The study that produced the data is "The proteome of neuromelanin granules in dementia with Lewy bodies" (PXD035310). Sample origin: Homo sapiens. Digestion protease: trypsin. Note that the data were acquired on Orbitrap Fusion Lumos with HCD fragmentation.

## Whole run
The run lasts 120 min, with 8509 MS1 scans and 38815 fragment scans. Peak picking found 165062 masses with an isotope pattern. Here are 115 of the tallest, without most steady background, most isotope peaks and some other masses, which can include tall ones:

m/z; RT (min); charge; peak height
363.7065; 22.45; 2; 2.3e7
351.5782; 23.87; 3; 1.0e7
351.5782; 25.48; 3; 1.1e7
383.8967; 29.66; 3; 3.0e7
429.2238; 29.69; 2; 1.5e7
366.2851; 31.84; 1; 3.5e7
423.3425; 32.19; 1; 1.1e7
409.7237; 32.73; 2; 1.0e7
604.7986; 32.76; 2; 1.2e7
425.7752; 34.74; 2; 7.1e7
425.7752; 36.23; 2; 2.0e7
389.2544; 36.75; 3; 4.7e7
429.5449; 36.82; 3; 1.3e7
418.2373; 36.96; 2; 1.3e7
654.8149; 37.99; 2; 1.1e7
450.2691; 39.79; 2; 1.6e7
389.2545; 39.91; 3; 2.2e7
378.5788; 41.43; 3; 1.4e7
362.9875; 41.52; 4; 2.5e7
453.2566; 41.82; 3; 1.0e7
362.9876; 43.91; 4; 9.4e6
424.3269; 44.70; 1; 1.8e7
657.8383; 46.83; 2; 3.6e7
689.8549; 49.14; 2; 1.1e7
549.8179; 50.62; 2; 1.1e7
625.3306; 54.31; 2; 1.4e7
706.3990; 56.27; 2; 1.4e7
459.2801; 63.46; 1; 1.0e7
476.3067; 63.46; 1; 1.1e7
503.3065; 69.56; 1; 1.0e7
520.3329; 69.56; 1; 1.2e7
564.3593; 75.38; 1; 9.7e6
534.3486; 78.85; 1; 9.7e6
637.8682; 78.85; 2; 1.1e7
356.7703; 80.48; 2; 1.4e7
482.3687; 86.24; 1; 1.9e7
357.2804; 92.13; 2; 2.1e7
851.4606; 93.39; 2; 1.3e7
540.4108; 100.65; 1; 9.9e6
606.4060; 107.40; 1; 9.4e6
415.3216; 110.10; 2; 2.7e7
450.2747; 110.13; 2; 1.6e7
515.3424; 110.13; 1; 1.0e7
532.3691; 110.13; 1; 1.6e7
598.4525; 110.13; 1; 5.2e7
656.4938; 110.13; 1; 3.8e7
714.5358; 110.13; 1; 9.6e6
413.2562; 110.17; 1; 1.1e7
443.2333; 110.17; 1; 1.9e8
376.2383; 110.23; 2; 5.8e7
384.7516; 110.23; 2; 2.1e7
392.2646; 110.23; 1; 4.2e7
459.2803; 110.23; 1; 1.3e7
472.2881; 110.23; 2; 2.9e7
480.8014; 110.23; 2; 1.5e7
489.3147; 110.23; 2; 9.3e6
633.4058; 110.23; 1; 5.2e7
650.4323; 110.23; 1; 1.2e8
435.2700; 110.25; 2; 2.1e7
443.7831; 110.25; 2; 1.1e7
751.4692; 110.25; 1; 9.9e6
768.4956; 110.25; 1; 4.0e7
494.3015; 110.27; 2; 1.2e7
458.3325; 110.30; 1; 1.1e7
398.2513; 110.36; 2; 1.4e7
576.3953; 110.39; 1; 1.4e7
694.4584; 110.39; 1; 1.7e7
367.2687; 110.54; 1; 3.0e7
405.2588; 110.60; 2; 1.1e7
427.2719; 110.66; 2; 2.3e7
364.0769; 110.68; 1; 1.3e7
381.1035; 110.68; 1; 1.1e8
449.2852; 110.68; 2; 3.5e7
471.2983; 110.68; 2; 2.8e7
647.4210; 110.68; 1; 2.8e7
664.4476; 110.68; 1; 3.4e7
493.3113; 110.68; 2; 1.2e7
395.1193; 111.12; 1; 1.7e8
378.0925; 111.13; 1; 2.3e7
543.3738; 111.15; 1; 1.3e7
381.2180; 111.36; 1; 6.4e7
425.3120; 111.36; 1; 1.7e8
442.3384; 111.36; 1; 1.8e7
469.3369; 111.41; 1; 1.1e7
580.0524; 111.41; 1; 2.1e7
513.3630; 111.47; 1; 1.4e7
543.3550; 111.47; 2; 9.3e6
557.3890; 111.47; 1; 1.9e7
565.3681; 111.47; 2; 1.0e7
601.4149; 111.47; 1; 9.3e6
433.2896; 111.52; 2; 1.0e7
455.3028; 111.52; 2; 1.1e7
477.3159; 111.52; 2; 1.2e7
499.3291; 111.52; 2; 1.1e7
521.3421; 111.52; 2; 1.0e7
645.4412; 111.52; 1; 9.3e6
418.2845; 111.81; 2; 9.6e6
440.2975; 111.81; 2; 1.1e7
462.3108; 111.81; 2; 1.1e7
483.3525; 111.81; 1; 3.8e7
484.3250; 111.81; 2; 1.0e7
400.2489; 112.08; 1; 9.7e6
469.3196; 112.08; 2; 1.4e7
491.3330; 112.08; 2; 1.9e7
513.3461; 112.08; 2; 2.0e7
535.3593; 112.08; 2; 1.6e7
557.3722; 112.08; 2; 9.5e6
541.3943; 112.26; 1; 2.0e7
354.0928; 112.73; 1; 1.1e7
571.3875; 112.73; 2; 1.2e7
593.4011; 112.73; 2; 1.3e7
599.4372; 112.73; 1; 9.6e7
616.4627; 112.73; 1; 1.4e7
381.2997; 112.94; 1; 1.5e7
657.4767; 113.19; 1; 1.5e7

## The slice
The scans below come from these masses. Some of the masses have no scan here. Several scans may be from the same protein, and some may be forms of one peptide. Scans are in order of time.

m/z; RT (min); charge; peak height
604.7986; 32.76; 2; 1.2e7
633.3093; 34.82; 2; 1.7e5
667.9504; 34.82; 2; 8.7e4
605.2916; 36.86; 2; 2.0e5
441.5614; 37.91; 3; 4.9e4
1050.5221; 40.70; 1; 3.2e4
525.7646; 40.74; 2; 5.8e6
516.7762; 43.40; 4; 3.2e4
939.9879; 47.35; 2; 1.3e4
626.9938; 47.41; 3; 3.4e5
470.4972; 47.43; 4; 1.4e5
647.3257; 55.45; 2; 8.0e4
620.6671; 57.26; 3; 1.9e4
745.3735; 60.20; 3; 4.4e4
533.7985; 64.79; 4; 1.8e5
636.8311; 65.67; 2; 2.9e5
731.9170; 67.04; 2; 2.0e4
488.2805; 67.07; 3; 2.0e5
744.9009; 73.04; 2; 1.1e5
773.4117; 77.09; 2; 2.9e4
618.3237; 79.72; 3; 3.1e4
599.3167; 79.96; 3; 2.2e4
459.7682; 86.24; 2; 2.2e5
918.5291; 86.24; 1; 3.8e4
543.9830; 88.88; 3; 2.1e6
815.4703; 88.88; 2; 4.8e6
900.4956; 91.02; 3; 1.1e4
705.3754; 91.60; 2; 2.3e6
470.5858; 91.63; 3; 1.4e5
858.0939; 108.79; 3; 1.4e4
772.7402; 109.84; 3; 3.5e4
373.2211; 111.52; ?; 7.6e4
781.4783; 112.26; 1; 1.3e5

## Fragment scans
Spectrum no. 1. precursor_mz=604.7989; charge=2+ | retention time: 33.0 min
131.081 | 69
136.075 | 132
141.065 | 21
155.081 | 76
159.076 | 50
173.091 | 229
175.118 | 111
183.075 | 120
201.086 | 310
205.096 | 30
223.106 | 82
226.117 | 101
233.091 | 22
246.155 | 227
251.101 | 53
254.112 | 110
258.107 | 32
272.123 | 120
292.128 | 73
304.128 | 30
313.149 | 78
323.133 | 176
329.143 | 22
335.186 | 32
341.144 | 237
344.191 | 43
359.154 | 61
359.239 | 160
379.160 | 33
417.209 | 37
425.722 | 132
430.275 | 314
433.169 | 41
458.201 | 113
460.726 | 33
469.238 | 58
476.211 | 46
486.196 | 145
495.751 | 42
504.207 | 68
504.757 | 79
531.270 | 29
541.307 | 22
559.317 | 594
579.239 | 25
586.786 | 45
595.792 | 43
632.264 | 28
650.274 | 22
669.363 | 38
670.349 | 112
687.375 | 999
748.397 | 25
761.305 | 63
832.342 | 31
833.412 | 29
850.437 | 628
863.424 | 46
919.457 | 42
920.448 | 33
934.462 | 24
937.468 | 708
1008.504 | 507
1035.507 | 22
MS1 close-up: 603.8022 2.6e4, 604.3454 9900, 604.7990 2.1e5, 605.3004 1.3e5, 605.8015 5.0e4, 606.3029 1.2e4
Plausible peptides:
* EAASYQEALAR, 99%
Source protein: Glial fibrillary acidic protein (GFAP, P14136)
Marked peaks: AS-CO internal (131.081), Y immonium (136.075), AS-H2O internal (141.065), AS internal (159.076), a2 (173.091), y1 (175.118), b2-H2O (183.075), b2 (201.086), SY-CO internal (223.106), SY-H2O internal (233.091), y2 (246.155), SY internal (251.101), b3-H2O (254.112), QE internal (258.107), b3 (272.123), YQ internal (292.128), QEA internal (329.143), y6-H2O^2 (335.186), b4-H2O (341.144), y6^2 (344.191), b4 (359.154), y3 (359.239), SYQ internal (379.160), y7-NH3^2 (417.209), y7^2 (425.722), y4 (430.275), y8-NH3^2 (460.726), y8^2 (469.238), y9-H2O^2 (495.751), b5-H2O (504.207), y9^2 (504.757), y10-H2O^2 (531.270), y5-H2O (541.307), y5 (559.317), prec-H2O^2 (595.792), b6-H2O (632.264), b6 (650.274), y6-H2O (669.363), y6-NH3 (670.349), y6 (687.375), b7-H2O (761.305), b8-H2O (832.342), y7-NH3 (833.412), y7 (850.437), y8-H2O (919.457), y8-NH3 (920.448), y8 (937.468), y9 (1008.504)

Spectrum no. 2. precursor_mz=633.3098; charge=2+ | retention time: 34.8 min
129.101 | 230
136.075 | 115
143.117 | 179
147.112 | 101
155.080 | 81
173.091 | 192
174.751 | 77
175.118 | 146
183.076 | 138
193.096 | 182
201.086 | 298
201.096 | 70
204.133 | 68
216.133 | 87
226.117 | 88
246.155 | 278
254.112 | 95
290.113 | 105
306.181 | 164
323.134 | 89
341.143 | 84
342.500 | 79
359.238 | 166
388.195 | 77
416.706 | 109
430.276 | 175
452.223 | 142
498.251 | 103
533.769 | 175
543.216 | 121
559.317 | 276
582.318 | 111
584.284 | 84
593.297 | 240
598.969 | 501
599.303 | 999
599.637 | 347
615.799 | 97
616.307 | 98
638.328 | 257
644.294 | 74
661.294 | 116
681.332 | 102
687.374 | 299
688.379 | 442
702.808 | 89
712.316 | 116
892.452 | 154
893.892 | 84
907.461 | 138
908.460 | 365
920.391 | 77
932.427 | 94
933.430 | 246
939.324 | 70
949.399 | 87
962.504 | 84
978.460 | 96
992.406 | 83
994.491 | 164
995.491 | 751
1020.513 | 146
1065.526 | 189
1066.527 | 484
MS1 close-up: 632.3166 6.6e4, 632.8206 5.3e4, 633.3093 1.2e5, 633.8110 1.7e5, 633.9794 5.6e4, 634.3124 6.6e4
Plausible peptides: unassigned

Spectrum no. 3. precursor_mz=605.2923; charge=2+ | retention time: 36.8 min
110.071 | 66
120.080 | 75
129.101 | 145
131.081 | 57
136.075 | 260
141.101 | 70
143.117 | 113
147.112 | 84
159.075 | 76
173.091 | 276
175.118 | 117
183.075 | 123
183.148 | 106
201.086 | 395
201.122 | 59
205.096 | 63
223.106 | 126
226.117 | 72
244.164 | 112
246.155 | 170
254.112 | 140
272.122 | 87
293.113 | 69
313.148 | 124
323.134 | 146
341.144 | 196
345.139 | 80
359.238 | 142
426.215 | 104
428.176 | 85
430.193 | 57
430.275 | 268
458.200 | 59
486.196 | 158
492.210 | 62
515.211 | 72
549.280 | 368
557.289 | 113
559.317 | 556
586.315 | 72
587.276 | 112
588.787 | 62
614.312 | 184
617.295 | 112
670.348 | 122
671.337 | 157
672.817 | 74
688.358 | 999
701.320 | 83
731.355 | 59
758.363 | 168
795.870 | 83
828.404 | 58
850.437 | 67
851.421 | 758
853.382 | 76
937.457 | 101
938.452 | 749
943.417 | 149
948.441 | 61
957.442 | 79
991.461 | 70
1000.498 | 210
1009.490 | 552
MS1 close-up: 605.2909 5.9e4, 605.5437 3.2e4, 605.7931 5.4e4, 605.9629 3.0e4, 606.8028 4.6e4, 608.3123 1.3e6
Against scan 1, the neutral mass is about 0.99 Da heavier. Recurring here: scan 1's b2, b3, y1, y2, y3, y4 and y5. Moved by the same mass, divided by the ion's charge: that scan's y6 to 688.358, y7 to 851.421, y7^2 to 426.215, y8 to 938.452, y9 to 1009.490.
Plausible peptides:
* EAASYQ[Deamidated]EALAR, 99%
Source protein: Glial fibrillary acidic protein (GFAP, P14136)
Marked peaks: AS-CO internal (131.081), Y immonium (136.075), AS internal (159.075), a2 (173.091), y1 (175.118), b2-H2O (183.075), b2 (201.086), y2 (246.155), b3-H2O (254.112), b3 (272.122), YQ[Deamidated] internal (293.113), b4-H2O (341.144), y3 (359.238), y7^2 (426.215), y4 (430.275), y5 (559.317), y6-H2O (670.348), y6-NH3 (671.337), y6 (688.358), y7 (851.421), y8 (938.452), y9 (1009.490)

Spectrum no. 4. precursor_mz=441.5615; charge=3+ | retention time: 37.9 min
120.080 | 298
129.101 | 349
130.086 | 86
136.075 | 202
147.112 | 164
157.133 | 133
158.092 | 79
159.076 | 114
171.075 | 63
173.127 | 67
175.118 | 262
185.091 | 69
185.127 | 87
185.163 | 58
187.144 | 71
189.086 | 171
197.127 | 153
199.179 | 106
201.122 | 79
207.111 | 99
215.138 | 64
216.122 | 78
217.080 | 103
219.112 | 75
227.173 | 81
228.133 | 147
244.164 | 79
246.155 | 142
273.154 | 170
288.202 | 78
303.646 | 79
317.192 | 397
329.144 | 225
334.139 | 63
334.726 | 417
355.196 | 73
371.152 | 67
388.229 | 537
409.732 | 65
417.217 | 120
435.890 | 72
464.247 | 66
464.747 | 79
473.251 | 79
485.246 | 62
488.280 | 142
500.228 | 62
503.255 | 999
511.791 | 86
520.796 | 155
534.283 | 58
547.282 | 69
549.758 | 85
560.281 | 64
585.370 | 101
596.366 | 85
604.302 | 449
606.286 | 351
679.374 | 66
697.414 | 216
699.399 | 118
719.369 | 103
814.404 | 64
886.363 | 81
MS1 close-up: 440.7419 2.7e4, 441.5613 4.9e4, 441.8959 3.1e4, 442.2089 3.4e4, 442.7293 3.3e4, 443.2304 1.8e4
Plausible peptides:
* [Carbamidomethyl]-SKFADLTDAAAR, 65%
* SK[Carbamidomethyl]FADLTDAAAR, 5%
* something unlisted, 30%
Positional isomers that this scan does not fully resolve.
Source protein: Glial fibrillary acidic protein (GFAP, P14136), if the peptide is right
Marked peaks, taking the likeliest candidate: F immonium (120.080), y1-NH3 (158.092), y1 (175.118), LT-CO internal (187.144), TD-CO internal (189.086), LT-H2O internal (197.127), LT internal (215.138), TD internal (217.080), FA internal (219.112), y2 (246.155), b2 (273.154), b5^2 (303.646), y3 (317.192), DAAA internal (329.144), FAD internal (334.139), y4 (388.229), b4-H2O (473.251), y5-H2O (485.246), y5 (503.255), y6 (604.302), b5 (606.286), b6 (719.369), y8-H2O (814.404)

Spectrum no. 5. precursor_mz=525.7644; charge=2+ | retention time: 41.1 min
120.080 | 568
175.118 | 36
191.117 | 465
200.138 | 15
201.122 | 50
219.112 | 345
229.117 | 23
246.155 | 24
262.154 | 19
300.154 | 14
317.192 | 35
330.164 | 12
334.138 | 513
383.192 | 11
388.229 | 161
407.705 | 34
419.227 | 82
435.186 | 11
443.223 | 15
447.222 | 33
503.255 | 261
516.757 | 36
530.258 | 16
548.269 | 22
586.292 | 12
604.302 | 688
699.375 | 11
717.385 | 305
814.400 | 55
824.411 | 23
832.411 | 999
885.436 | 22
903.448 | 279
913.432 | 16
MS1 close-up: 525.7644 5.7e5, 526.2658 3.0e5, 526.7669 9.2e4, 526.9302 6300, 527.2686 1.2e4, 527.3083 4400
Plausible peptides:
* FADLTDAAAR, 99%
Source protein: Glial fibrillary acidic protein (GFAP, P14136)
Marked peaks: F immonium (120.080), y1 (175.118), a2 (191.117), DL-CO internal (201.122), b2 (219.112), DL internal (229.117), y2 (246.155), ADL internal (300.154), y3 (317.192), DLT internal (330.164), b3 (334.138), y4 (388.229), y8-H2O^2 (407.705), a4 (419.227), y9-H2O^2 (443.223), b4 (447.222), y5 (503.255), prec-H2O^2 (516.757), b5-H2O (530.258), b5 (548.269), y6-H2O (586.292), y6 (604.302), y7-H2O (699.375), y7 (717.385), y8-H2O (814.400), y8 (832.411), y9-H2O (885.436), y9 (903.448)

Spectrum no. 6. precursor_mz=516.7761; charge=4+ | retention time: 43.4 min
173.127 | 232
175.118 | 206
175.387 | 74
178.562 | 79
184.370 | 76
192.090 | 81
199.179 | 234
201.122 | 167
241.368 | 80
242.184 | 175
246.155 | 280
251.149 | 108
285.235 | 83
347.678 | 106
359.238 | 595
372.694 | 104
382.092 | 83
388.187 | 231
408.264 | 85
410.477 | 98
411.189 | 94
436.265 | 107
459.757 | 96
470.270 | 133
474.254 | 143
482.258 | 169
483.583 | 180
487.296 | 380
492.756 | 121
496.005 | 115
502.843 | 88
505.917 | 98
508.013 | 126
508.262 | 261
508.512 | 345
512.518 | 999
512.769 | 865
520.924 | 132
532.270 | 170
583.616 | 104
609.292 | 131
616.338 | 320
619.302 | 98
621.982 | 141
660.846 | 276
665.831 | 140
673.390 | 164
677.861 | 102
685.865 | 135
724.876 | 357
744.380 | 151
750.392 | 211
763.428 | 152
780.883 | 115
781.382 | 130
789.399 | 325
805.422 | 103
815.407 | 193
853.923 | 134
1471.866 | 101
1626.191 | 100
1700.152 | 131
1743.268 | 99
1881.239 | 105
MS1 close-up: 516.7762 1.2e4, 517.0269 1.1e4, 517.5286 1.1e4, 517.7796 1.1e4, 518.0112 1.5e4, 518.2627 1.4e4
Plausible peptides:
* KIH[Carbamidomethyl]EEEVRELQEQLAR, 40%
* [Carbamidomethyl]-KIHEEEVRELQEQLAR, 30%
* K[Carbamidomethyl]IHEEEVRELQEQLAR, 5%
* something unlisted, 25%
Positional isomers that this scan does not fully resolve.
Source protein: Glial fibrillary acidic protein (GFAP, P14136), if the peptide is right
Marked peaks, taking the likeliest candidate: y1 (175.118), b2 (242.184), y2 (246.155), b5^2 (347.678), y3 (359.238), b3 (436.265), y4-NH3 (470.270), b11^3 (483.583), y4 (487.296), prec-NH3^4 (512.518), prec-NH3^4+i (512.769), y5 (616.338), b10^2 (660.846), y11^2 (685.865), b11^2 (724.876), y12^2 (750.392), b12-NH3^2 (780.883), b12-NH3^2+i (781.382), b12^2 (789.399)

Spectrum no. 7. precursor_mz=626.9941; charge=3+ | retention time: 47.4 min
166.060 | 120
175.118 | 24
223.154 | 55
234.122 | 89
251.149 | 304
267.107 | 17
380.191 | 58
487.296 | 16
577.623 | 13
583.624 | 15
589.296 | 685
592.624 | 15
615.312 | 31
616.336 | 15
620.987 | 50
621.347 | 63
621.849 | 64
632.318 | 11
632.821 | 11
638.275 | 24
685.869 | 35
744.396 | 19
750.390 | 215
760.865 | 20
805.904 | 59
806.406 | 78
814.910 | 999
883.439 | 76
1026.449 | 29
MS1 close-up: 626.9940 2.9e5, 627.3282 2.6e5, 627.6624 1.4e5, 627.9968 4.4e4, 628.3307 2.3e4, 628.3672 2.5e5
Plausible peptides:
* IHEEEVRELQEQLAR, 99%
Source protein: Glial fibrillary acidic protein (GFAP, P14136)
Marked peaks: y1 (175.118), a2 (223.154), b2 (251.149), HE internal (267.107), b3 (380.191), y4 (487.296), y14^3 (589.296), y5 (616.336), prec-H2O^3 (620.987), y10^2 (621.347), y10^2+i (621.849), b10^2 (632.318), b10^2+i (632.821), b5 (638.275), y11^2 (685.869), y6 (744.396), y12^2 (750.390), b12^2 (760.865), y13-H2O^2 (805.904), y13-H2O^2+i (806.406), y13^2 (814.910), y14^2 (883.439)

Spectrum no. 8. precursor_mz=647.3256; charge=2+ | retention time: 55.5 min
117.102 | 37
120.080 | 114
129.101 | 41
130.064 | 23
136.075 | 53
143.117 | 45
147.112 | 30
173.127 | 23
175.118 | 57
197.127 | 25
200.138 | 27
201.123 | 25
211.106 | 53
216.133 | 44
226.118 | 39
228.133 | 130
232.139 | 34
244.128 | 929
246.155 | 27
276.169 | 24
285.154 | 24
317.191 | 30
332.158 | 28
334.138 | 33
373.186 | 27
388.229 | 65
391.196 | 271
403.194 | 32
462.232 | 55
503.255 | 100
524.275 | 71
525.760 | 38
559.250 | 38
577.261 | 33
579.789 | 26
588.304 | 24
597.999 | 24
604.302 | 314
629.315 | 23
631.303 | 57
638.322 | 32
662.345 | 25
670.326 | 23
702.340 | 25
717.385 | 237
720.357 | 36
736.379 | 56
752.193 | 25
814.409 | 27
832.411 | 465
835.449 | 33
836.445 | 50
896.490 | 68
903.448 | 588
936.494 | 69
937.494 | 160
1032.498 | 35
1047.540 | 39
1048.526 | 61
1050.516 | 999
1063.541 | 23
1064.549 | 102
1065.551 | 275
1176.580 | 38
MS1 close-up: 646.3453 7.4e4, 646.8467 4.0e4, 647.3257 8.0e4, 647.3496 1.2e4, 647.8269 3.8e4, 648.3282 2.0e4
Compared with scan 5, the neutral mass is about 243.12 Da heavier. Shared peaks include scan 5's y2, y3, y4, y5, y6, y7, y8 and y9. Moved by the same mass: scan 5's b2 to 462.232 (b4 here), b3 to 577.261 (b5 here).
Plausible peptides:
* SK[Formyl]FADLTDAAAR, 90%
Source protein: Glial fibrillary acidic protein (GFAP, P14136)
Marked peaks: F immonium (120.080), y1 (175.118), a2 (216.133), b2-H2O (226.118), b2 (244.128), y2 (246.155), y3 (317.191), FAD internal (334.138), b3-H2O (373.186), y4 (388.229), b3 (391.196), b4 (462.232), y5 (503.255), y10^2 (525.760), b5-H2O (559.250), b5 (577.261), y6 (604.302), prec-H2O^2 (638.322), y7 (717.385), y8-H2O (814.409), y8 (832.411), y9 (903.448), y10-H2O (1032.498), y10 (1050.516)

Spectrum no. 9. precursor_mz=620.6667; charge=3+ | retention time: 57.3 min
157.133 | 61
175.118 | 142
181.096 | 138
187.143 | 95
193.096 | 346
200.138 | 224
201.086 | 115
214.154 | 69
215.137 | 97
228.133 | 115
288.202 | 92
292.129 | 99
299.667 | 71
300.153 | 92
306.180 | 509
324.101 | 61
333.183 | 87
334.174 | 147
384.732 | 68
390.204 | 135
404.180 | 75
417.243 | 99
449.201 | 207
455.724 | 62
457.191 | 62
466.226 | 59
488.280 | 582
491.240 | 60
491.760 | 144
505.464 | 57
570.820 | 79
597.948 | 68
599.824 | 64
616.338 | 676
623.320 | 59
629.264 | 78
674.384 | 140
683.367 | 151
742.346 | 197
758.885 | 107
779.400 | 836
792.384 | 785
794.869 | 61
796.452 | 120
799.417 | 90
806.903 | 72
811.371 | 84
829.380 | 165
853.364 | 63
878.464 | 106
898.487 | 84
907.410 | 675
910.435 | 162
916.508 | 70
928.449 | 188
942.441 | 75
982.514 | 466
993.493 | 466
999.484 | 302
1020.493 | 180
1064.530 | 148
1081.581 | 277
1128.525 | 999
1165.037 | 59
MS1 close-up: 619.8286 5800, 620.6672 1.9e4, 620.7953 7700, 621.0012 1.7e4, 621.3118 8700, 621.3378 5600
Plausible peptides:
* AKEPTK[Formyl]LADVYQAELR, 85%
* AK[Formyl]EPTKLADVYQAELR, 5%
Positional isomers that this scan does not fully resolve.
Source protein: Glial fibrillary acidic protein (GFAP, P14136)
Marked peaks, taking the likeliest candidate: y1 (175.118), b2 (200.138), y2 (288.202), y5-H2O^2 (299.667), LAD internal (300.153), b6-H2O^2 (333.183), y6^2 (390.204), y3 (417.243), ADVY internal (449.201), y4 (488.280), b9^2 (491.760), y5 (616.338), b6 (683.367), y6 (779.400), b7 (796.452), y7 (878.464), b9 (982.514), y8 (993.493), y9 (1064.530), b10 (1081.581)

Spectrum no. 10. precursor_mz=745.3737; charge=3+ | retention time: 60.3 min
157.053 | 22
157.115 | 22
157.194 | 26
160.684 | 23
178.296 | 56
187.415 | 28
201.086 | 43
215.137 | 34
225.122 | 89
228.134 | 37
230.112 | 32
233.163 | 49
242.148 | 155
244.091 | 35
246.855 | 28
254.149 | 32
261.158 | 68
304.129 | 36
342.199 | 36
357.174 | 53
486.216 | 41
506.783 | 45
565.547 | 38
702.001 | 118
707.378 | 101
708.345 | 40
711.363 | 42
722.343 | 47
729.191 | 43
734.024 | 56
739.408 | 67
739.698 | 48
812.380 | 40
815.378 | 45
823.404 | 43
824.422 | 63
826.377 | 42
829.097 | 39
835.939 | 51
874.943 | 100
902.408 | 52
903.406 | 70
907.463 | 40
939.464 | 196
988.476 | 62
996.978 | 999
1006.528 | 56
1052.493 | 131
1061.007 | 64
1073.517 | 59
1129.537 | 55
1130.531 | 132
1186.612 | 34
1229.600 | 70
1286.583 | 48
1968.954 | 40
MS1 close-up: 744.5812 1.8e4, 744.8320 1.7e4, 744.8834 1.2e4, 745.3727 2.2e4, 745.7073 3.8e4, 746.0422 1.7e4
Plausible peptides:
* LQDETNLRLEAEN[Deamidated]NLAAYR, 60%
* LQDETN[Deamidated]LRLEAENNLAAYR, 20%
* something unlisted, 20%
Positional isomers that this scan does not fully resolve.
Source protein: Glial fibrillary acidic protein (GFAP, P14136)
Marked peaks, taking the likeliest candidate: EA internal (201.086), b2-NH3 (225.122), NL internal (228.134), b2 (242.148), QD internal (244.091), b3 (357.174), b4 (486.216), y6 (707.378), prec-NH3^3 (739.698), b14-H2O^2 (812.380), y14^2 (824.422), y15^2 (874.943), y16^2 (939.464), y17^2 (996.978), y18-NH3^2 (1052.493), y18^2 (1061.007)

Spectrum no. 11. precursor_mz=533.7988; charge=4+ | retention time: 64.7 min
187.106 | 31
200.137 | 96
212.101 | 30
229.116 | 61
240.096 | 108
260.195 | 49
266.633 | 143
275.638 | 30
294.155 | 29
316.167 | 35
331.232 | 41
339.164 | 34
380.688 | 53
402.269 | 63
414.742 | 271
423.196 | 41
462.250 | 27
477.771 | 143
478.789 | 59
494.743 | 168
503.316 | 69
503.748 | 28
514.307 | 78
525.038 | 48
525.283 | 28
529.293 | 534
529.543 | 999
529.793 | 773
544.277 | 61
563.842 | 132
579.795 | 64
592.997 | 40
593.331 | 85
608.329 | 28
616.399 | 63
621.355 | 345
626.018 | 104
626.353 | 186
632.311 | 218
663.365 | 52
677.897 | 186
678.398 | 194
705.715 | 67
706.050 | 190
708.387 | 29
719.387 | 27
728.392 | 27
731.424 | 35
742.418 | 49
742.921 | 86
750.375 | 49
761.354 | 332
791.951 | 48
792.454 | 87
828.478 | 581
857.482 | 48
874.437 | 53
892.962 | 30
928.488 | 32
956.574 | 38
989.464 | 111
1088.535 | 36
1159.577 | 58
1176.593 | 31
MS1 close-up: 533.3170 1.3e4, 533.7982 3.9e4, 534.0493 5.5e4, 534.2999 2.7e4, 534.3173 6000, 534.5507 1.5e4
Plausible peptides:
* QQVH[Carbamidomethyl]VELDVAKPDLTAALK, 90%
Source protein: Glial fibrillary acidic protein (GFAP, P14136)
Marked peaks: AK internal (200.137), VE internal (229.116), b2-NH3 (240.096), y2 (260.195), b4-H2O^2 (266.633), b4^2 (275.638), VH[Carbamidomethyl] internal (294.155), b5-H2O^2 (316.167), y3 (331.232), b3-NH3 (339.164), b6-H2O^2 (380.688), y4 (402.269), y8^2 (414.742), H[Carbamidomethyl]VE internal (423.196), y9^2 (478.789), b8-H2O^2 (494.743), y5 (503.316), b8^2 (503.748), y10^2 (514.307), prec-H2O^4 (529.293), prec-NH3^4 (529.543), prec-NH3^4+i (529.793), b9-H2O^2 (544.277), y11^2 (563.842), b10-H2O^2 (579.795), y16^3 (592.997), y16^3+i (593.331), y6 (616.399), y12^2 (621.355), y17^3 (626.018), y17^3+i (626.353), b5-NH3 (632.311), y13^2 (677.897), y13^2+i (678.398), y7 (731.424), y14^2 (742.418), y14^2+i (742.921), b13-NH3^2 (750.375), b6-NH3 (761.354), y15^2 (791.951), y15^2+i (792.454), y8 (828.478), b7-NH3 (874.437), b16-NH3^2 (892.962), y9 (956.574), b8-NH3 (989.464), b9-NH3 (1088.535), b10-NH3 (1159.577), b10 (1176.593)

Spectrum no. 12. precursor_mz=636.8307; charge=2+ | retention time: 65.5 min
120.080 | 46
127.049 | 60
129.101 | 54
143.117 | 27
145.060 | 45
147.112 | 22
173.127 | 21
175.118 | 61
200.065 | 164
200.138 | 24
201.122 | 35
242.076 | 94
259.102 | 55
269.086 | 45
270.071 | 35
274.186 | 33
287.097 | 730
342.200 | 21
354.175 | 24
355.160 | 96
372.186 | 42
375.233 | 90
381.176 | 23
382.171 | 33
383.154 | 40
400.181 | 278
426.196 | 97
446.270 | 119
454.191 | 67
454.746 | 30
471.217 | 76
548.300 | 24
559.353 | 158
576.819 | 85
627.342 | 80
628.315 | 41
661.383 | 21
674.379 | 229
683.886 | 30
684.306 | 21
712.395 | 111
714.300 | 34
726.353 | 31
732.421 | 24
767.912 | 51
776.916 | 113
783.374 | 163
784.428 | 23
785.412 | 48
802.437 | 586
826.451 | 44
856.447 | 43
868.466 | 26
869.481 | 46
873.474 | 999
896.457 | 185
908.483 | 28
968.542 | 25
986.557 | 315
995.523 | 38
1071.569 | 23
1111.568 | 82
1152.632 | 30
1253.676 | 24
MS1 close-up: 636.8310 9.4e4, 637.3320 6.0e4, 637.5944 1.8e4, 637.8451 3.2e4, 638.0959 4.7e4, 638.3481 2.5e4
Plausible peptides:
* D[Carbamidomethyl]NLAQDLATVR, 35%
* [Carbamidomethyl]-DNLAQDLATVR, 25%
* something unlisted, 40%
Positional isomers that this scan does not fully resolve.
Source protein: Glial fibrillary acidic protein (GFAP, P14136), if the peptide is right
Marked peaks, taking the likeliest candidate: a1 (145.060), TV-CO internal (173.127), y1 (175.118), TV internal (201.122), a2 (259.102), b2-H2O (269.086), b2-NH3 (270.071), y2 (274.186), b2 (287.097), a3 (372.186), y3 (375.233), b3-H2O (382.171), b3-NH3 (383.154), b3 (400.181), y4 (446.270), b4-NH3 (454.191), b4 (471.217), y5 (559.353), prec-NH3^2 (628.315), y6 (674.379), b6 (714.300), y7-H2O (784.428), y7-NH3 (785.412), y7 (802.437), y8-NH3 (856.447), y8 (873.474), y9-H2O (968.542), y9 (986.557)

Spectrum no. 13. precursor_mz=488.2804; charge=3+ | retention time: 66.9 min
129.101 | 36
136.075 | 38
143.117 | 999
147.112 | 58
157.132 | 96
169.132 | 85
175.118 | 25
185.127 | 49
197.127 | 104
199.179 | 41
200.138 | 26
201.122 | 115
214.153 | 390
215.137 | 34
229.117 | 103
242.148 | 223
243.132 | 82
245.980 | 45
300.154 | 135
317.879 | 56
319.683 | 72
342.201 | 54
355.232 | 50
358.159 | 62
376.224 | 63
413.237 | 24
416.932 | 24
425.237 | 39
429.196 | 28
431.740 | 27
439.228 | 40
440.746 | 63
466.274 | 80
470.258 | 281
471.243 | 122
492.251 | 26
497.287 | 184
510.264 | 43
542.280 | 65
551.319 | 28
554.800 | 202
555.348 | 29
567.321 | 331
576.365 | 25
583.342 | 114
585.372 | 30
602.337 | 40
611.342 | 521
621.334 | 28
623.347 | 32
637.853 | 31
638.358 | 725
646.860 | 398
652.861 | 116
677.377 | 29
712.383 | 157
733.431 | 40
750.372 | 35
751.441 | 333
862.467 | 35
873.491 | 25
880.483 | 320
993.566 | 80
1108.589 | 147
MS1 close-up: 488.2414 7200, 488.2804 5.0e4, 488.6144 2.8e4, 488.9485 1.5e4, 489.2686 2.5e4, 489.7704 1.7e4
Plausible peptides:
* [Carbamidomethyl]-LALDIEIATYRK, 90%
Source protein: Glial fibrillary acidic protein (GFAP, P14136) (or a close relative)
Marked peaks: y1-H2O (129.101), Y immonium (136.075), a1 (143.117), y1 (147.112), AL-CO internal (157.132), AL internal (185.127), LD-CO internal (201.122), a2 (214.153), IE-CO internal (215.137), LD internal (229.117), b2 (242.148), IE internal (243.132), ALD internal (300.154), y5^2 (319.683), LDI internal (342.201), b3 (355.232), DIE internal (358.159), y6^2 (376.224), ALDI internal (413.237), y7-H2O^2 (431.740), y7^2 (440.746), y3 (466.274), b4 (470.258), LDIE internal (471.243), ATYR internal (492.251), y8^2 (497.287), y9^2 (554.800), a5 (555.348), y4 (567.321), b5 (583.342), y10-H2O^2 (602.337), y10^2 (611.342), y5-NH3 (621.334), y11-H2O^2 (637.853), y5 (638.358), y11^2 (646.860), b6 (712.383), y6-H2O (733.431), y6 (751.441), y7-H2O (862.467), y7 (880.483), y8 (993.566), y9 (1108.589)

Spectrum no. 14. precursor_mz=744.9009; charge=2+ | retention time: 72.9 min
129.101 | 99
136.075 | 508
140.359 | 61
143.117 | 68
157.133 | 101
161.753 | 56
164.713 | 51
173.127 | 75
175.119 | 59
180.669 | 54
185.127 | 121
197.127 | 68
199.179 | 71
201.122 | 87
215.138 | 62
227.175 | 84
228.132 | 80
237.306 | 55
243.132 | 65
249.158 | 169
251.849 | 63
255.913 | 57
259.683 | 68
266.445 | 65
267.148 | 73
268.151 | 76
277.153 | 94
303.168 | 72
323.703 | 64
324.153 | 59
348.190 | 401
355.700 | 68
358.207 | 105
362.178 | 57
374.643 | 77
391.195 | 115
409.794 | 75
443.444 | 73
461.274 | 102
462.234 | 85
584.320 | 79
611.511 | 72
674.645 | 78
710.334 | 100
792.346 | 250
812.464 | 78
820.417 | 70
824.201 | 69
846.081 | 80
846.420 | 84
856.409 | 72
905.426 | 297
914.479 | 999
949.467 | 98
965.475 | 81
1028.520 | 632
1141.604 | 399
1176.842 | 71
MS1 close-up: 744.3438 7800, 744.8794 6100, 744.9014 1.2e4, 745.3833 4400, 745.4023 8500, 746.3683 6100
Plausible peptides:
* LAYINPDLALEEK, 90%
Source protein: Stress-induced-phosphoprotein 1 (STIP1, P31948)
Marked peaks: y1-H2O (129.101), Y immonium (136.075), a2 (157.133), b2 (185.127), LE-CO internal (215.138), IN internal (228.132), LE internal (243.132), YI-CO internal (249.158), YI internal (277.153), b3 (348.190), YIN internal (391.195), b4 (461.274), AYIN internal (462.234), y8 (914.479), y9 (1028.520), y10 (1141.604)

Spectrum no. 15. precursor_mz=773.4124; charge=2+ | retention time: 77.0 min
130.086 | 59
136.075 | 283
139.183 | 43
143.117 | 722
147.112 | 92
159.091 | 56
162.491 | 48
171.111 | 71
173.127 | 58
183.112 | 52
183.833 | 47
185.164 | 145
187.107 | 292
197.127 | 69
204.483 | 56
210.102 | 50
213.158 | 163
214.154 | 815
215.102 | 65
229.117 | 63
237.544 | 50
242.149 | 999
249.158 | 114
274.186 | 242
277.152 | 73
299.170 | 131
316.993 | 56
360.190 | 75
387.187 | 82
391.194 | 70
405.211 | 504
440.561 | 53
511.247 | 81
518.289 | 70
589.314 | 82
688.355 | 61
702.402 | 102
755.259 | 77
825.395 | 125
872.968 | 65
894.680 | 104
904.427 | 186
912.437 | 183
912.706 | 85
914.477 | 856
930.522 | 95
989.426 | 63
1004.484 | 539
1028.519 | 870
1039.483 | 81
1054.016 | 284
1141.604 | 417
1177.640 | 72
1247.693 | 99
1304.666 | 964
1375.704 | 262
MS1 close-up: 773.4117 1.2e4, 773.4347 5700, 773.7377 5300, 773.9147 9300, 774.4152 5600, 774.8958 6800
Relative to scan 14, the neutral mass is about 57.02 Da heavier. Recurring here: scan 14's y8 and y9. Moved by the same mass: scan 14's b2 to 242.149, b3 to 405.211, b4 to 518.289.
Plausible peptides:
* [Carbamidomethyl]-LAYINPDLALEEK, 85%
* something unlisted, 15%
Source protein: Stress-induced-phosphoprotein 1 (STIP1, P31948)
Marked peaks: y1-NH3 (130.086), Y immonium (136.075), a1 (143.117), y1 (147.112), b1 (171.111), a2 (214.154), DL internal (229.117), b2 (242.149), YI-CO internal (249.158), YI internal (277.152), y3-H2O (387.187), YIN internal (391.194), b3 (405.211), b4 (518.289), y5 (589.314), y12^2 (688.355), y6 (702.402), y8 (914.477), y9 (1028.519), y11 (1304.666), y12 (1375.704)

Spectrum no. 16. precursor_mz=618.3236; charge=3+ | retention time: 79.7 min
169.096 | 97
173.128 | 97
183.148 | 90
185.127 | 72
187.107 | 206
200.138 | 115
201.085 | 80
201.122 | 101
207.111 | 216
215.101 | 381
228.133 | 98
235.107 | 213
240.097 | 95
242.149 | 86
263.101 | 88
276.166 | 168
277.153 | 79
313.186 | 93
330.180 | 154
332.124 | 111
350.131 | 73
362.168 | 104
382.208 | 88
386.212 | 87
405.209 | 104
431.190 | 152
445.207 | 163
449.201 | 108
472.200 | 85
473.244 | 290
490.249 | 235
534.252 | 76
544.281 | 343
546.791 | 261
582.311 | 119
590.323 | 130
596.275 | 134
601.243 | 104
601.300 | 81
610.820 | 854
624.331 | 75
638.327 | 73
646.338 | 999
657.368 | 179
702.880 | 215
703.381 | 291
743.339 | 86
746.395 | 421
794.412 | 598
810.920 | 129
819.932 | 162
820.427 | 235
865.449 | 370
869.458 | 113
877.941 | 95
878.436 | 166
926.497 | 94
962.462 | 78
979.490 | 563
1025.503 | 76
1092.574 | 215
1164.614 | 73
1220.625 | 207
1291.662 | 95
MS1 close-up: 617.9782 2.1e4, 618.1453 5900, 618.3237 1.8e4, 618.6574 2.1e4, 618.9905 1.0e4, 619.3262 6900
Plausible peptides:
* VDFSLAGALNAGFK[Carbamidomethyl]ETR, 85%
* VDFSLAGALNAGFKE[Carbamidomethyl]TR, 5%
Positional isomers that this scan does not fully resolve.
Source protein: Glial fibrillary acidic protein (GFAP, P14136)
Marked peaks, taking the likeliest candidate: SL-CO internal (173.128), LA internal (185.127), a2 (187.107), LN-CO internal (200.138), SL internal (201.122), FS-CO internal (207.111), b2 (215.101), LN internal (228.133), FS internal (235.107), LAG internal (242.149), DF internal (263.101), y2 (276.166), LAGA internal (313.186), DFS-H2O internal (332.124), DFS internal (350.131), b3 (362.168), y3 (405.209), b4-H2O (431.190), b4 (449.201), y8^2 (490.249), y9^2 (546.791), y10^2 (582.311), y4 (590.323), y11^2 (610.820), y12^2 (646.338), y13^2 (702.880), y13^2+i (703.381), y14^2 (746.395), y6 (794.412), y15-H2O^2 (810.920), y15^2 (819.932), y15^2+i (820.427), y7 (865.449), y8-NH3 (962.462), y8 (979.490), y9 (1092.574), y11 (1220.625), y12 (1291.662)

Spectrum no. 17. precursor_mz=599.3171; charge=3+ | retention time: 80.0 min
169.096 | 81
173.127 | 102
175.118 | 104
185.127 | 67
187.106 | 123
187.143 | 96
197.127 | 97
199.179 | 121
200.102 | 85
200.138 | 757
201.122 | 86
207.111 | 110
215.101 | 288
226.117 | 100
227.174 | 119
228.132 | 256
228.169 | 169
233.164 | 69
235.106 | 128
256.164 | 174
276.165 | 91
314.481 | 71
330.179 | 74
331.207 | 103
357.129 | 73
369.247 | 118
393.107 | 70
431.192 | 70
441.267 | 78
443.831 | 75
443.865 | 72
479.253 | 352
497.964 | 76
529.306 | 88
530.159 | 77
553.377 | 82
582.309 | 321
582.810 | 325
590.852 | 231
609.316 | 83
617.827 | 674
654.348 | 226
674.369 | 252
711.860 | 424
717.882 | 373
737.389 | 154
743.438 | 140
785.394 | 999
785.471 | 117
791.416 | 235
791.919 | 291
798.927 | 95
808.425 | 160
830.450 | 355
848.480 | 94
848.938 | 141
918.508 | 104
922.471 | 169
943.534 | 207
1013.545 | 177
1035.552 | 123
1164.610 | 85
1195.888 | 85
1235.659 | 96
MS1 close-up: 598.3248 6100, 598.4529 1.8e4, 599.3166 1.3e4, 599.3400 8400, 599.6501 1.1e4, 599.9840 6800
Against scan 16, this peptide measures about 57.02 Da lighter. The peaks in common include scan 16's b2 and y2. Moved by the same mass, divided by the ion's charge: that scan's y6 to 737.389, y7 to 808.425, y8 to 922.471, y9 to 1035.552, y11^2 to 582.309.
Plausible peptides:
* VDFSLAGALNAGFKETR, 99%
Source protein: Glial fibrillary acidic protein (GFAP, P14136)
Marked peaks: y1 (175.118), a2 (187.106), AGA internal (200.102), b2 (215.101), y2 (276.165), b4-H2O (431.192), y11^2 (582.309), y11^2+i (582.810), y12-NH3^2 (609.316), y12^2 (617.827), y13^2 (674.369), y14^2 (717.882), y6 (737.389), y15^2 (791.416), y15^2+i (791.919), y7 (808.425), y16^2 (848.938), y8 (922.471), y9 (1035.552)

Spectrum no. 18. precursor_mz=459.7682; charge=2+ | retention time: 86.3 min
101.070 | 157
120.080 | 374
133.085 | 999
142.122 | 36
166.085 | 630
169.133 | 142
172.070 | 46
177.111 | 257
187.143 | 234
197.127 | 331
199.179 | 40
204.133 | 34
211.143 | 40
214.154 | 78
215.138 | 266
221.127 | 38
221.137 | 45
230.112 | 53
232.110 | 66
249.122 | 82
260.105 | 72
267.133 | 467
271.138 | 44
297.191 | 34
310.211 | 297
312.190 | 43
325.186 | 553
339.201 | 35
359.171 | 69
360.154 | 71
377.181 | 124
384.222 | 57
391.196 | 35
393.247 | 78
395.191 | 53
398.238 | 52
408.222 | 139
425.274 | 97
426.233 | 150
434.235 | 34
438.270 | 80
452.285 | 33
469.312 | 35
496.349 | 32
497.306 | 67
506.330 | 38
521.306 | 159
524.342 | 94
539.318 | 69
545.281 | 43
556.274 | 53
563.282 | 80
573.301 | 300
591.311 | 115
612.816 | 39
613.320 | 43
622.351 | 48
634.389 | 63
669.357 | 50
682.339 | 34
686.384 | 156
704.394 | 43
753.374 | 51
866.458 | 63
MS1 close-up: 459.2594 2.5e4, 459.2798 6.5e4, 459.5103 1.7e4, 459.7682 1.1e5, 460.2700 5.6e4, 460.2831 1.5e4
Plausible peptides:
* ITIPVQTF, 99%
Source protein: Glial fibrillary acidic protein (GFAP, P14136)
Marked peaks: Q immonium (101.070), F immonium (120.080), y1 (166.085), a2 (187.143), b2-H2O (197.127), IP internal (211.143), b2 (215.138), QT internal (230.112), y2-H2O (249.122), y2 (267.133), b3-H2O (310.211), TIP internal (312.190), PVQ internal (325.186), y3-H2O (377.181), y3 (395.191), b4 (425.274), PVQT internal (426.233), IPVQ internal (438.270), a5 (496.349), b5-H2O (506.330), b5 (524.342), y5-H2O (573.301), y5 (591.311), b6-H2O (634.389), y6-H2O (686.384), y6 (704.394)

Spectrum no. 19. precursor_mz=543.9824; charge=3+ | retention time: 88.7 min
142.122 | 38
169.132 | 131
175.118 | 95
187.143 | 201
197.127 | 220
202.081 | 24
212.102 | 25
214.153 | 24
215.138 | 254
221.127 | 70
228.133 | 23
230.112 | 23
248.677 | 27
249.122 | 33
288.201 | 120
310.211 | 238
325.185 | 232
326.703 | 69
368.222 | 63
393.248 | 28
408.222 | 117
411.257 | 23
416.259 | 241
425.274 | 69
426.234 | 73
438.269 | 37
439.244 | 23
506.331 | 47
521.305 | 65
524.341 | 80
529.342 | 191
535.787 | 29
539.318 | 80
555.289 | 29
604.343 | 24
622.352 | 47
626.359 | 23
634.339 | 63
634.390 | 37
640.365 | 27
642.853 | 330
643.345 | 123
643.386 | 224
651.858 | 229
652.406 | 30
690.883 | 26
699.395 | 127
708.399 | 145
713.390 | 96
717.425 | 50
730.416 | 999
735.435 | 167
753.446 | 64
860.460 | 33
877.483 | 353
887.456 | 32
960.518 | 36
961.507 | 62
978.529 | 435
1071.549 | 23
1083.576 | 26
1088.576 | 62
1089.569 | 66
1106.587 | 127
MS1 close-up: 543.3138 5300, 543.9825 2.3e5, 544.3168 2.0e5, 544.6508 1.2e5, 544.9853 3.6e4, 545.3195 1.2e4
Compared with scan 18, this peptide measures about 711.40 Da heavier. Recurring here: scan 18's b2, b4 and b5. Moved by the same mass: that scan's y1 to 877.483 (y7 here), y2 to 978.529 (y8 here), y3 to 1106.587 (y9 here).
Plausible peptides:
* ITIPVQTFSNLQIR, 99%
Source protein: Glial fibrillary acidic protein (GFAP, P14136)
Marked peaks: y1 (175.118), a2 (187.143), b2-H2O (197.127), SN internal (202.081), QT-H2O internal (212.102), b2 (215.138), TF-CO internal (221.127), VQ internal (228.133), QT internal (230.112), TF internal (249.122), y2 (288.201), b3-H2O (310.211), PVQ internal (325.185), TIPV internal (411.257), y3 (416.259), b4 (425.274), PVQT internal (426.234), IPVQ internal (438.269), y7^2 (439.244), b5-H2O (506.331), b5 (524.341), y4 (529.342), y5-NH3 (626.359), b6-H2O (634.390), y11-H2O^2 (642.853), y11-NH3^2 (643.345), y5 (643.386), y11^2 (651.858), y12-H2O^2 (699.395), y12^2 (708.399), y6-NH3 (713.390), y6 (730.416), b7-H2O (735.435), b7 (753.446), y7-NH3 (860.460), y7 (877.483), y8-H2O (960.518), y8-NH3 (961.507), y8 (978.529), b10-H2O (1083.576), y9-H2O (1088.576), y9-NH3 (1089.569), y9 (1106.587)

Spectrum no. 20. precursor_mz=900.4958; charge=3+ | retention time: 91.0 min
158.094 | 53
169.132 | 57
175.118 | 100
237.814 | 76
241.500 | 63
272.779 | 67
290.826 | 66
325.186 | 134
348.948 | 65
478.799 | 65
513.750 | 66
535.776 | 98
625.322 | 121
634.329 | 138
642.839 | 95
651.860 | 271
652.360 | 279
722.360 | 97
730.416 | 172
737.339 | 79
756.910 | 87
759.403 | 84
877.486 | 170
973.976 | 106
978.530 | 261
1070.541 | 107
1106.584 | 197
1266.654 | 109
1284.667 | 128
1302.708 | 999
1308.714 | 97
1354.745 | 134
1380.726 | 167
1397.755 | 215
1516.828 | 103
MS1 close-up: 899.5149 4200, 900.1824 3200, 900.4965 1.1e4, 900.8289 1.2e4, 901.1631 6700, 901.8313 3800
Relative to scan 19, the neutral mass is about 1069.54 Da heavier. Shared peaks include scan 19's y1, y6, y7, y8, y9 and y11^2. Moved by the same mass: scan 19's b2 to 1284.667 (b11 here).
Plausible peptides:
* KLLEGEENR[Deamidated]ITIPVQTFSNLQIR, 90%
Source protein: Glial fibrillary acidic protein (GFAP, P14136)
Marked peaks: y1-NH3 (158.094), b3-H2O^2 (169.132), y1 (175.118), PVQ internal (325.186), b9^2 (535.776), b11-NH3^2 (634.329), b11^2 (642.839), y11^2 (651.860), b6-H2O (652.360), y6 (730.416), y7 (877.486), y8 (978.530), b9 (1070.541), y9 (1106.584), b11-H2O (1266.654), b11 (1284.667), y11 (1302.708), b12-NH3 (1380.726), b12 (1397.755), y13 (1516.828)

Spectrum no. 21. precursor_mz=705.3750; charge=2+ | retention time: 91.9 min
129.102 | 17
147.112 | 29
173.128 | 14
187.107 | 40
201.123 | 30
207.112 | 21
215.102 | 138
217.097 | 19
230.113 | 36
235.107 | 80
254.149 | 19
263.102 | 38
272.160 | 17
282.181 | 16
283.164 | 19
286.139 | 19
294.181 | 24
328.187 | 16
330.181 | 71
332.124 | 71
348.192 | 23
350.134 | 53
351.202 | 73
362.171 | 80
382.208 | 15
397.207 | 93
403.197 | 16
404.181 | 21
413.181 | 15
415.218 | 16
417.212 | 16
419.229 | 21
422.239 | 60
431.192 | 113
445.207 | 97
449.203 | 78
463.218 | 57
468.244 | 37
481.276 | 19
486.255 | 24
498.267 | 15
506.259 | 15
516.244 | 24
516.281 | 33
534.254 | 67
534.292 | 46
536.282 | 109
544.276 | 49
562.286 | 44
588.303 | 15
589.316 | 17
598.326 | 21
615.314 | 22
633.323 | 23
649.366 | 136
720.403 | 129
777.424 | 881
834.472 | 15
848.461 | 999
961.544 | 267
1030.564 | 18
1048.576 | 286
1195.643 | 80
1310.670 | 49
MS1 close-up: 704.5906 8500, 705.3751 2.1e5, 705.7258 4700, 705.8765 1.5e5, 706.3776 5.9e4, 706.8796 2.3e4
Against scan 17, this peptide measures about 386.19 Da lighter. Recurring here: that scan's b2. Moved by the same mass, divided by the ion's charge: scan 17's y6 to 351.202 (y3 here), y7 to 422.239 (y4 here), y8 to 536.282 (y5 here), y9 to 649.366 (y6 here), y13^2 to 481.276 (y10^2 here).
Plausible peptides:
* VDFSLAGALNAGFK, 99%
Source protein: Glial fibrillary acidic protein (GFAP, P14136)
Marked peaks: y1-H2O (129.102), y1 (147.112), SL-CO internal (173.128), a2 (187.107), SL internal (201.123), FS-CO internal (207.112), b2 (215.102), FS-H2O internal (217.097), FS internal (235.107), SLA-H2O internal (254.149), DF internal (263.102), SLA internal (272.160), y2 (294.181), FSL-H2O internal (330.181), DFS-H2O internal (332.124), FSL internal (348.192), DFS internal (350.134), y3 (351.202), b3 (362.171), FSLA internal (419.229), y4 (422.239), b4-H2O (431.192), b4 (449.203), DFSL internal (463.218), y10^2 (481.276), y11-NH3^2 (516.281), a5 (534.292), y5 (536.282), b5-H2O (544.276), b5 (562.286), y12-H2O^2 (589.316), y12^2 (598.326), b6-H2O (615.314), b6 (633.323), y6 (649.366), y7 (720.403), y8 (777.424), y9 (848.461), y10 (961.544), y11-H2O (1030.564), y11 (1048.576), y12 (1195.643), y13 (1310.670)

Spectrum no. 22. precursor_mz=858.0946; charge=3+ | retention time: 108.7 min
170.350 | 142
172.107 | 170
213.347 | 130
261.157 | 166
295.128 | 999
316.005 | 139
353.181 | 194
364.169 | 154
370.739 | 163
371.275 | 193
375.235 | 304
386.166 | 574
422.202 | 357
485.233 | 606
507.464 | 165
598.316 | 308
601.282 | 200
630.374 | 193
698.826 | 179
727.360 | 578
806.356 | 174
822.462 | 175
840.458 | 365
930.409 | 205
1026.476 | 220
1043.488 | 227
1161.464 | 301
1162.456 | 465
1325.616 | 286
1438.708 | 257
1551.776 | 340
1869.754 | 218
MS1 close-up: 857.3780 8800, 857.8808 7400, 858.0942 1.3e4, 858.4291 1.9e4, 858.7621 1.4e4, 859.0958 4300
Plausible peptides:
* [Carbamidomethyl]-AAGEVLEPANLLAEEKDEDLLFE, 40%
* something unlisted, 60%
Source protein: V-type proton ATPase subunit D (ATP6V1D, Q9Y5K8), if the peptide is right
Marked peaks: a2 (172.107), y2 (295.128), b4 (386.166), b5 (485.233), b6 (598.316), b7 (727.360), b19^2 (1026.476)

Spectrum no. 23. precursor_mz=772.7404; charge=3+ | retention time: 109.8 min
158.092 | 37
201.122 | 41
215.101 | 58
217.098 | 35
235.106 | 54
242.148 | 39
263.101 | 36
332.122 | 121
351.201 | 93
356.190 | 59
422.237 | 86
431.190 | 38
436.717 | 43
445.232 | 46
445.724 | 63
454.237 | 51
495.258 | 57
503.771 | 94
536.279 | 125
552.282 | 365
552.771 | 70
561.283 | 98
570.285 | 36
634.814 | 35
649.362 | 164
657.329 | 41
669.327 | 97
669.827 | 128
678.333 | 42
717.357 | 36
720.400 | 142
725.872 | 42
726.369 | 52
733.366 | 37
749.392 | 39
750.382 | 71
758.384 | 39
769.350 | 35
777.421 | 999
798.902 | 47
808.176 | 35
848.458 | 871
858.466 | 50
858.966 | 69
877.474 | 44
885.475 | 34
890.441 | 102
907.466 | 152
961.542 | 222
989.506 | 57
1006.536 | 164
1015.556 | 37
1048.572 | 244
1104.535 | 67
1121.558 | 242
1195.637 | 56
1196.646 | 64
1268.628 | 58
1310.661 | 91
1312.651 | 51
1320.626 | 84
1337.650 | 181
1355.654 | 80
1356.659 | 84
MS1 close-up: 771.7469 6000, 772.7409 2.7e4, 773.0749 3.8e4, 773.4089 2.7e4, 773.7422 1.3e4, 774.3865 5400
Relative to scan 21, this peptide measures about 906.46 Da heavier. Recurring here: scan 21's y6, y7, y8, y9, y10, y11, y12 and y13. Shifted by that mass: that scan's b2 to 1121.558 (b10 here), b3 to 1268.628 (b11 here), b4 to 1355.654 (b12 here).
Plausible peptides:
* M[Oxidation]PPPLPTR[Deamidated]VDFSLAGALNAGFK, 75%
* PM[Oxidation]PPLPTR[Deamidated]VDFSLAGALNAGFK, 5%
* something unlisted, 20%
Two adjacent residues could be the other way round.
Source protein: Glial fibrillary acidic protein (GFAP, P14136), if the peptide is right
Marked peaks, taking the likeliest candidate: SL internal (201.122), VD internal (215.101), a2 (217.098), FS internal (235.106), LAG internal (242.148), DF internal (263.101), y3 (351.201), PTR[Deamidated] internal (356.190), y4 (422.237), b8-H2O^2 (445.232), b8-NH3^2 (445.724), b8^2 (454.237), b9-NH3^2 (495.258), b9^2 (503.771), y5 (536.279), b5 (552.282), b10-NH3^2 (552.771), b10^2 (561.283), PTR[Deamidated]VD internal (570.285), b11^2 (634.814), y6 (649.362), b12-H2O^2 (669.327), b12-H2O^2+i (669.827), b12^2 (678.333), PTR[Deamidated]VDF internal (717.357), y7 (720.400), b13-H2O^2 (725.872), b13-H2O^2+i (726.369), b7 (750.382), y8 (777.421), b15^2 (798.902), y9 (848.458), b8-NH3 (890.441), b8 (907.466), y10 (961.542), b9-NH3 (989.506), b9 (1006.536), y11 (1048.572), b10-NH3 (1104.535), b10 (1121.558), y12 (1195.637), y12+i (1196.646), b11 (1268.628), y13 (1310.661), b12-H2O (1337.650), b12 (1355.654), b12+i (1356.659)

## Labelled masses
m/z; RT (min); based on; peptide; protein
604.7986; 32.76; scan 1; EAASYQEALAR; GFAP
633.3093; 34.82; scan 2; unassigned; -
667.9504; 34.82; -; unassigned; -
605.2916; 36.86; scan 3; EAASYQ[Deamidated]EALAR; GFAP
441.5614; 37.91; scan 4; [Carbamidomethyl]-SKFADLTDAAAR (uncertain); GFAP, if the peptide is right
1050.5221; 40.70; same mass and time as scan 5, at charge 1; FADLTDAAAR; GFAP
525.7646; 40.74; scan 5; FADLTDAAAR; GFAP
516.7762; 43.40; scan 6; KIH[Carbamidomethyl]EEEVRELQEQLAR (only a guess); GFAP, if the peptide is right
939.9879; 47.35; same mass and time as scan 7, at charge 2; IHEEEVRELQEQLAR; GFAP
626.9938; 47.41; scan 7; IHEEEVRELQEQLAR; GFAP
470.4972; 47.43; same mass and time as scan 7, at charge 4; IHEEEVRELQEQLAR; GFAP
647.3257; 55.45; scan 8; SK[Formyl]FADLTDAAAR; GFAP
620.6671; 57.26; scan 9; AKEPTK[Formyl]LADVYQAELR (site uncertain); GFAP
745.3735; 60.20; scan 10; LQDETNLRLEAEN[Deamidated]NLAAYR (site uncertain); GFAP
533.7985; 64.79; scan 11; QQVH[Carbamidomethyl]VELDVAKPDLTAALK; GFAP
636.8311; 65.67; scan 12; D[Carbamidomethyl]NLAQDLATVR (only a guess); GFAP, if the peptide is right
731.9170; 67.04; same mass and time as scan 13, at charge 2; [Carbamidomethyl]-LALDIEIATYRK; GFAP (or a close relative)
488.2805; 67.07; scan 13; [Carbamidomethyl]-LALDIEIATYRK; GFAP (or a close relative)
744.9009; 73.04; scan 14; LAYINPDLALEEK; STIP1
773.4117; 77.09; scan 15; [Carbamidomethyl]-LAYINPDLALEEK; STIP1
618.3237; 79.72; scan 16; VDFSLAGALNAGFK[Carbamidomethyl]ETR (site uncertain); GFAP
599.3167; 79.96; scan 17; VDFSLAGALNAGFKETR; GFAP
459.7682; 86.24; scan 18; ITIPVQTF; GFAP
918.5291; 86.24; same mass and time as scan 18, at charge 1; ITIPVQTF; GFAP
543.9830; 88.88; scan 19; ITIPVQTFSNLQIR; GFAP
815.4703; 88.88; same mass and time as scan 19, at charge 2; ITIPVQTFSNLQIR; GFAP
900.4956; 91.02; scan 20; KLLEGEENR[Deamidated]ITIPVQTFSNLQIR; GFAP
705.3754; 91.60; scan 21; VDFSLAGALNAGFK; GFAP
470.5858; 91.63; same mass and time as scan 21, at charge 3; VDFSLAGALNAGFK; GFAP
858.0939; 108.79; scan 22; [Carbamidomethyl]-AAGEVLEPANLLAEEKDEDLLFE (only a guess); ATP6V1D, if the peptide is right
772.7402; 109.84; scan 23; M[Oxidation]PPPLPTR[Deamidated]VDFSLAGALNAGFK (uncertain); GFAP, if the peptide is right
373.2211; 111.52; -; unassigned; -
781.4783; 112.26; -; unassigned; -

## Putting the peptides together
- Scans 1, 3, 5, 7, 8, 9, 10, 11, 13, 16, 17, 18, 19, 20 and 21: 13 peptides of Glial fibrillary acidic protein (GFAP, P14136). These scans cover residues 50-66, 106-121, 155-173, 203-236, 259-270, 320-330 and 357-390 of its 432 residues. 1 of the peptides could also come from a close relative. Scans 4, 6, 12 and 23 may belong here too.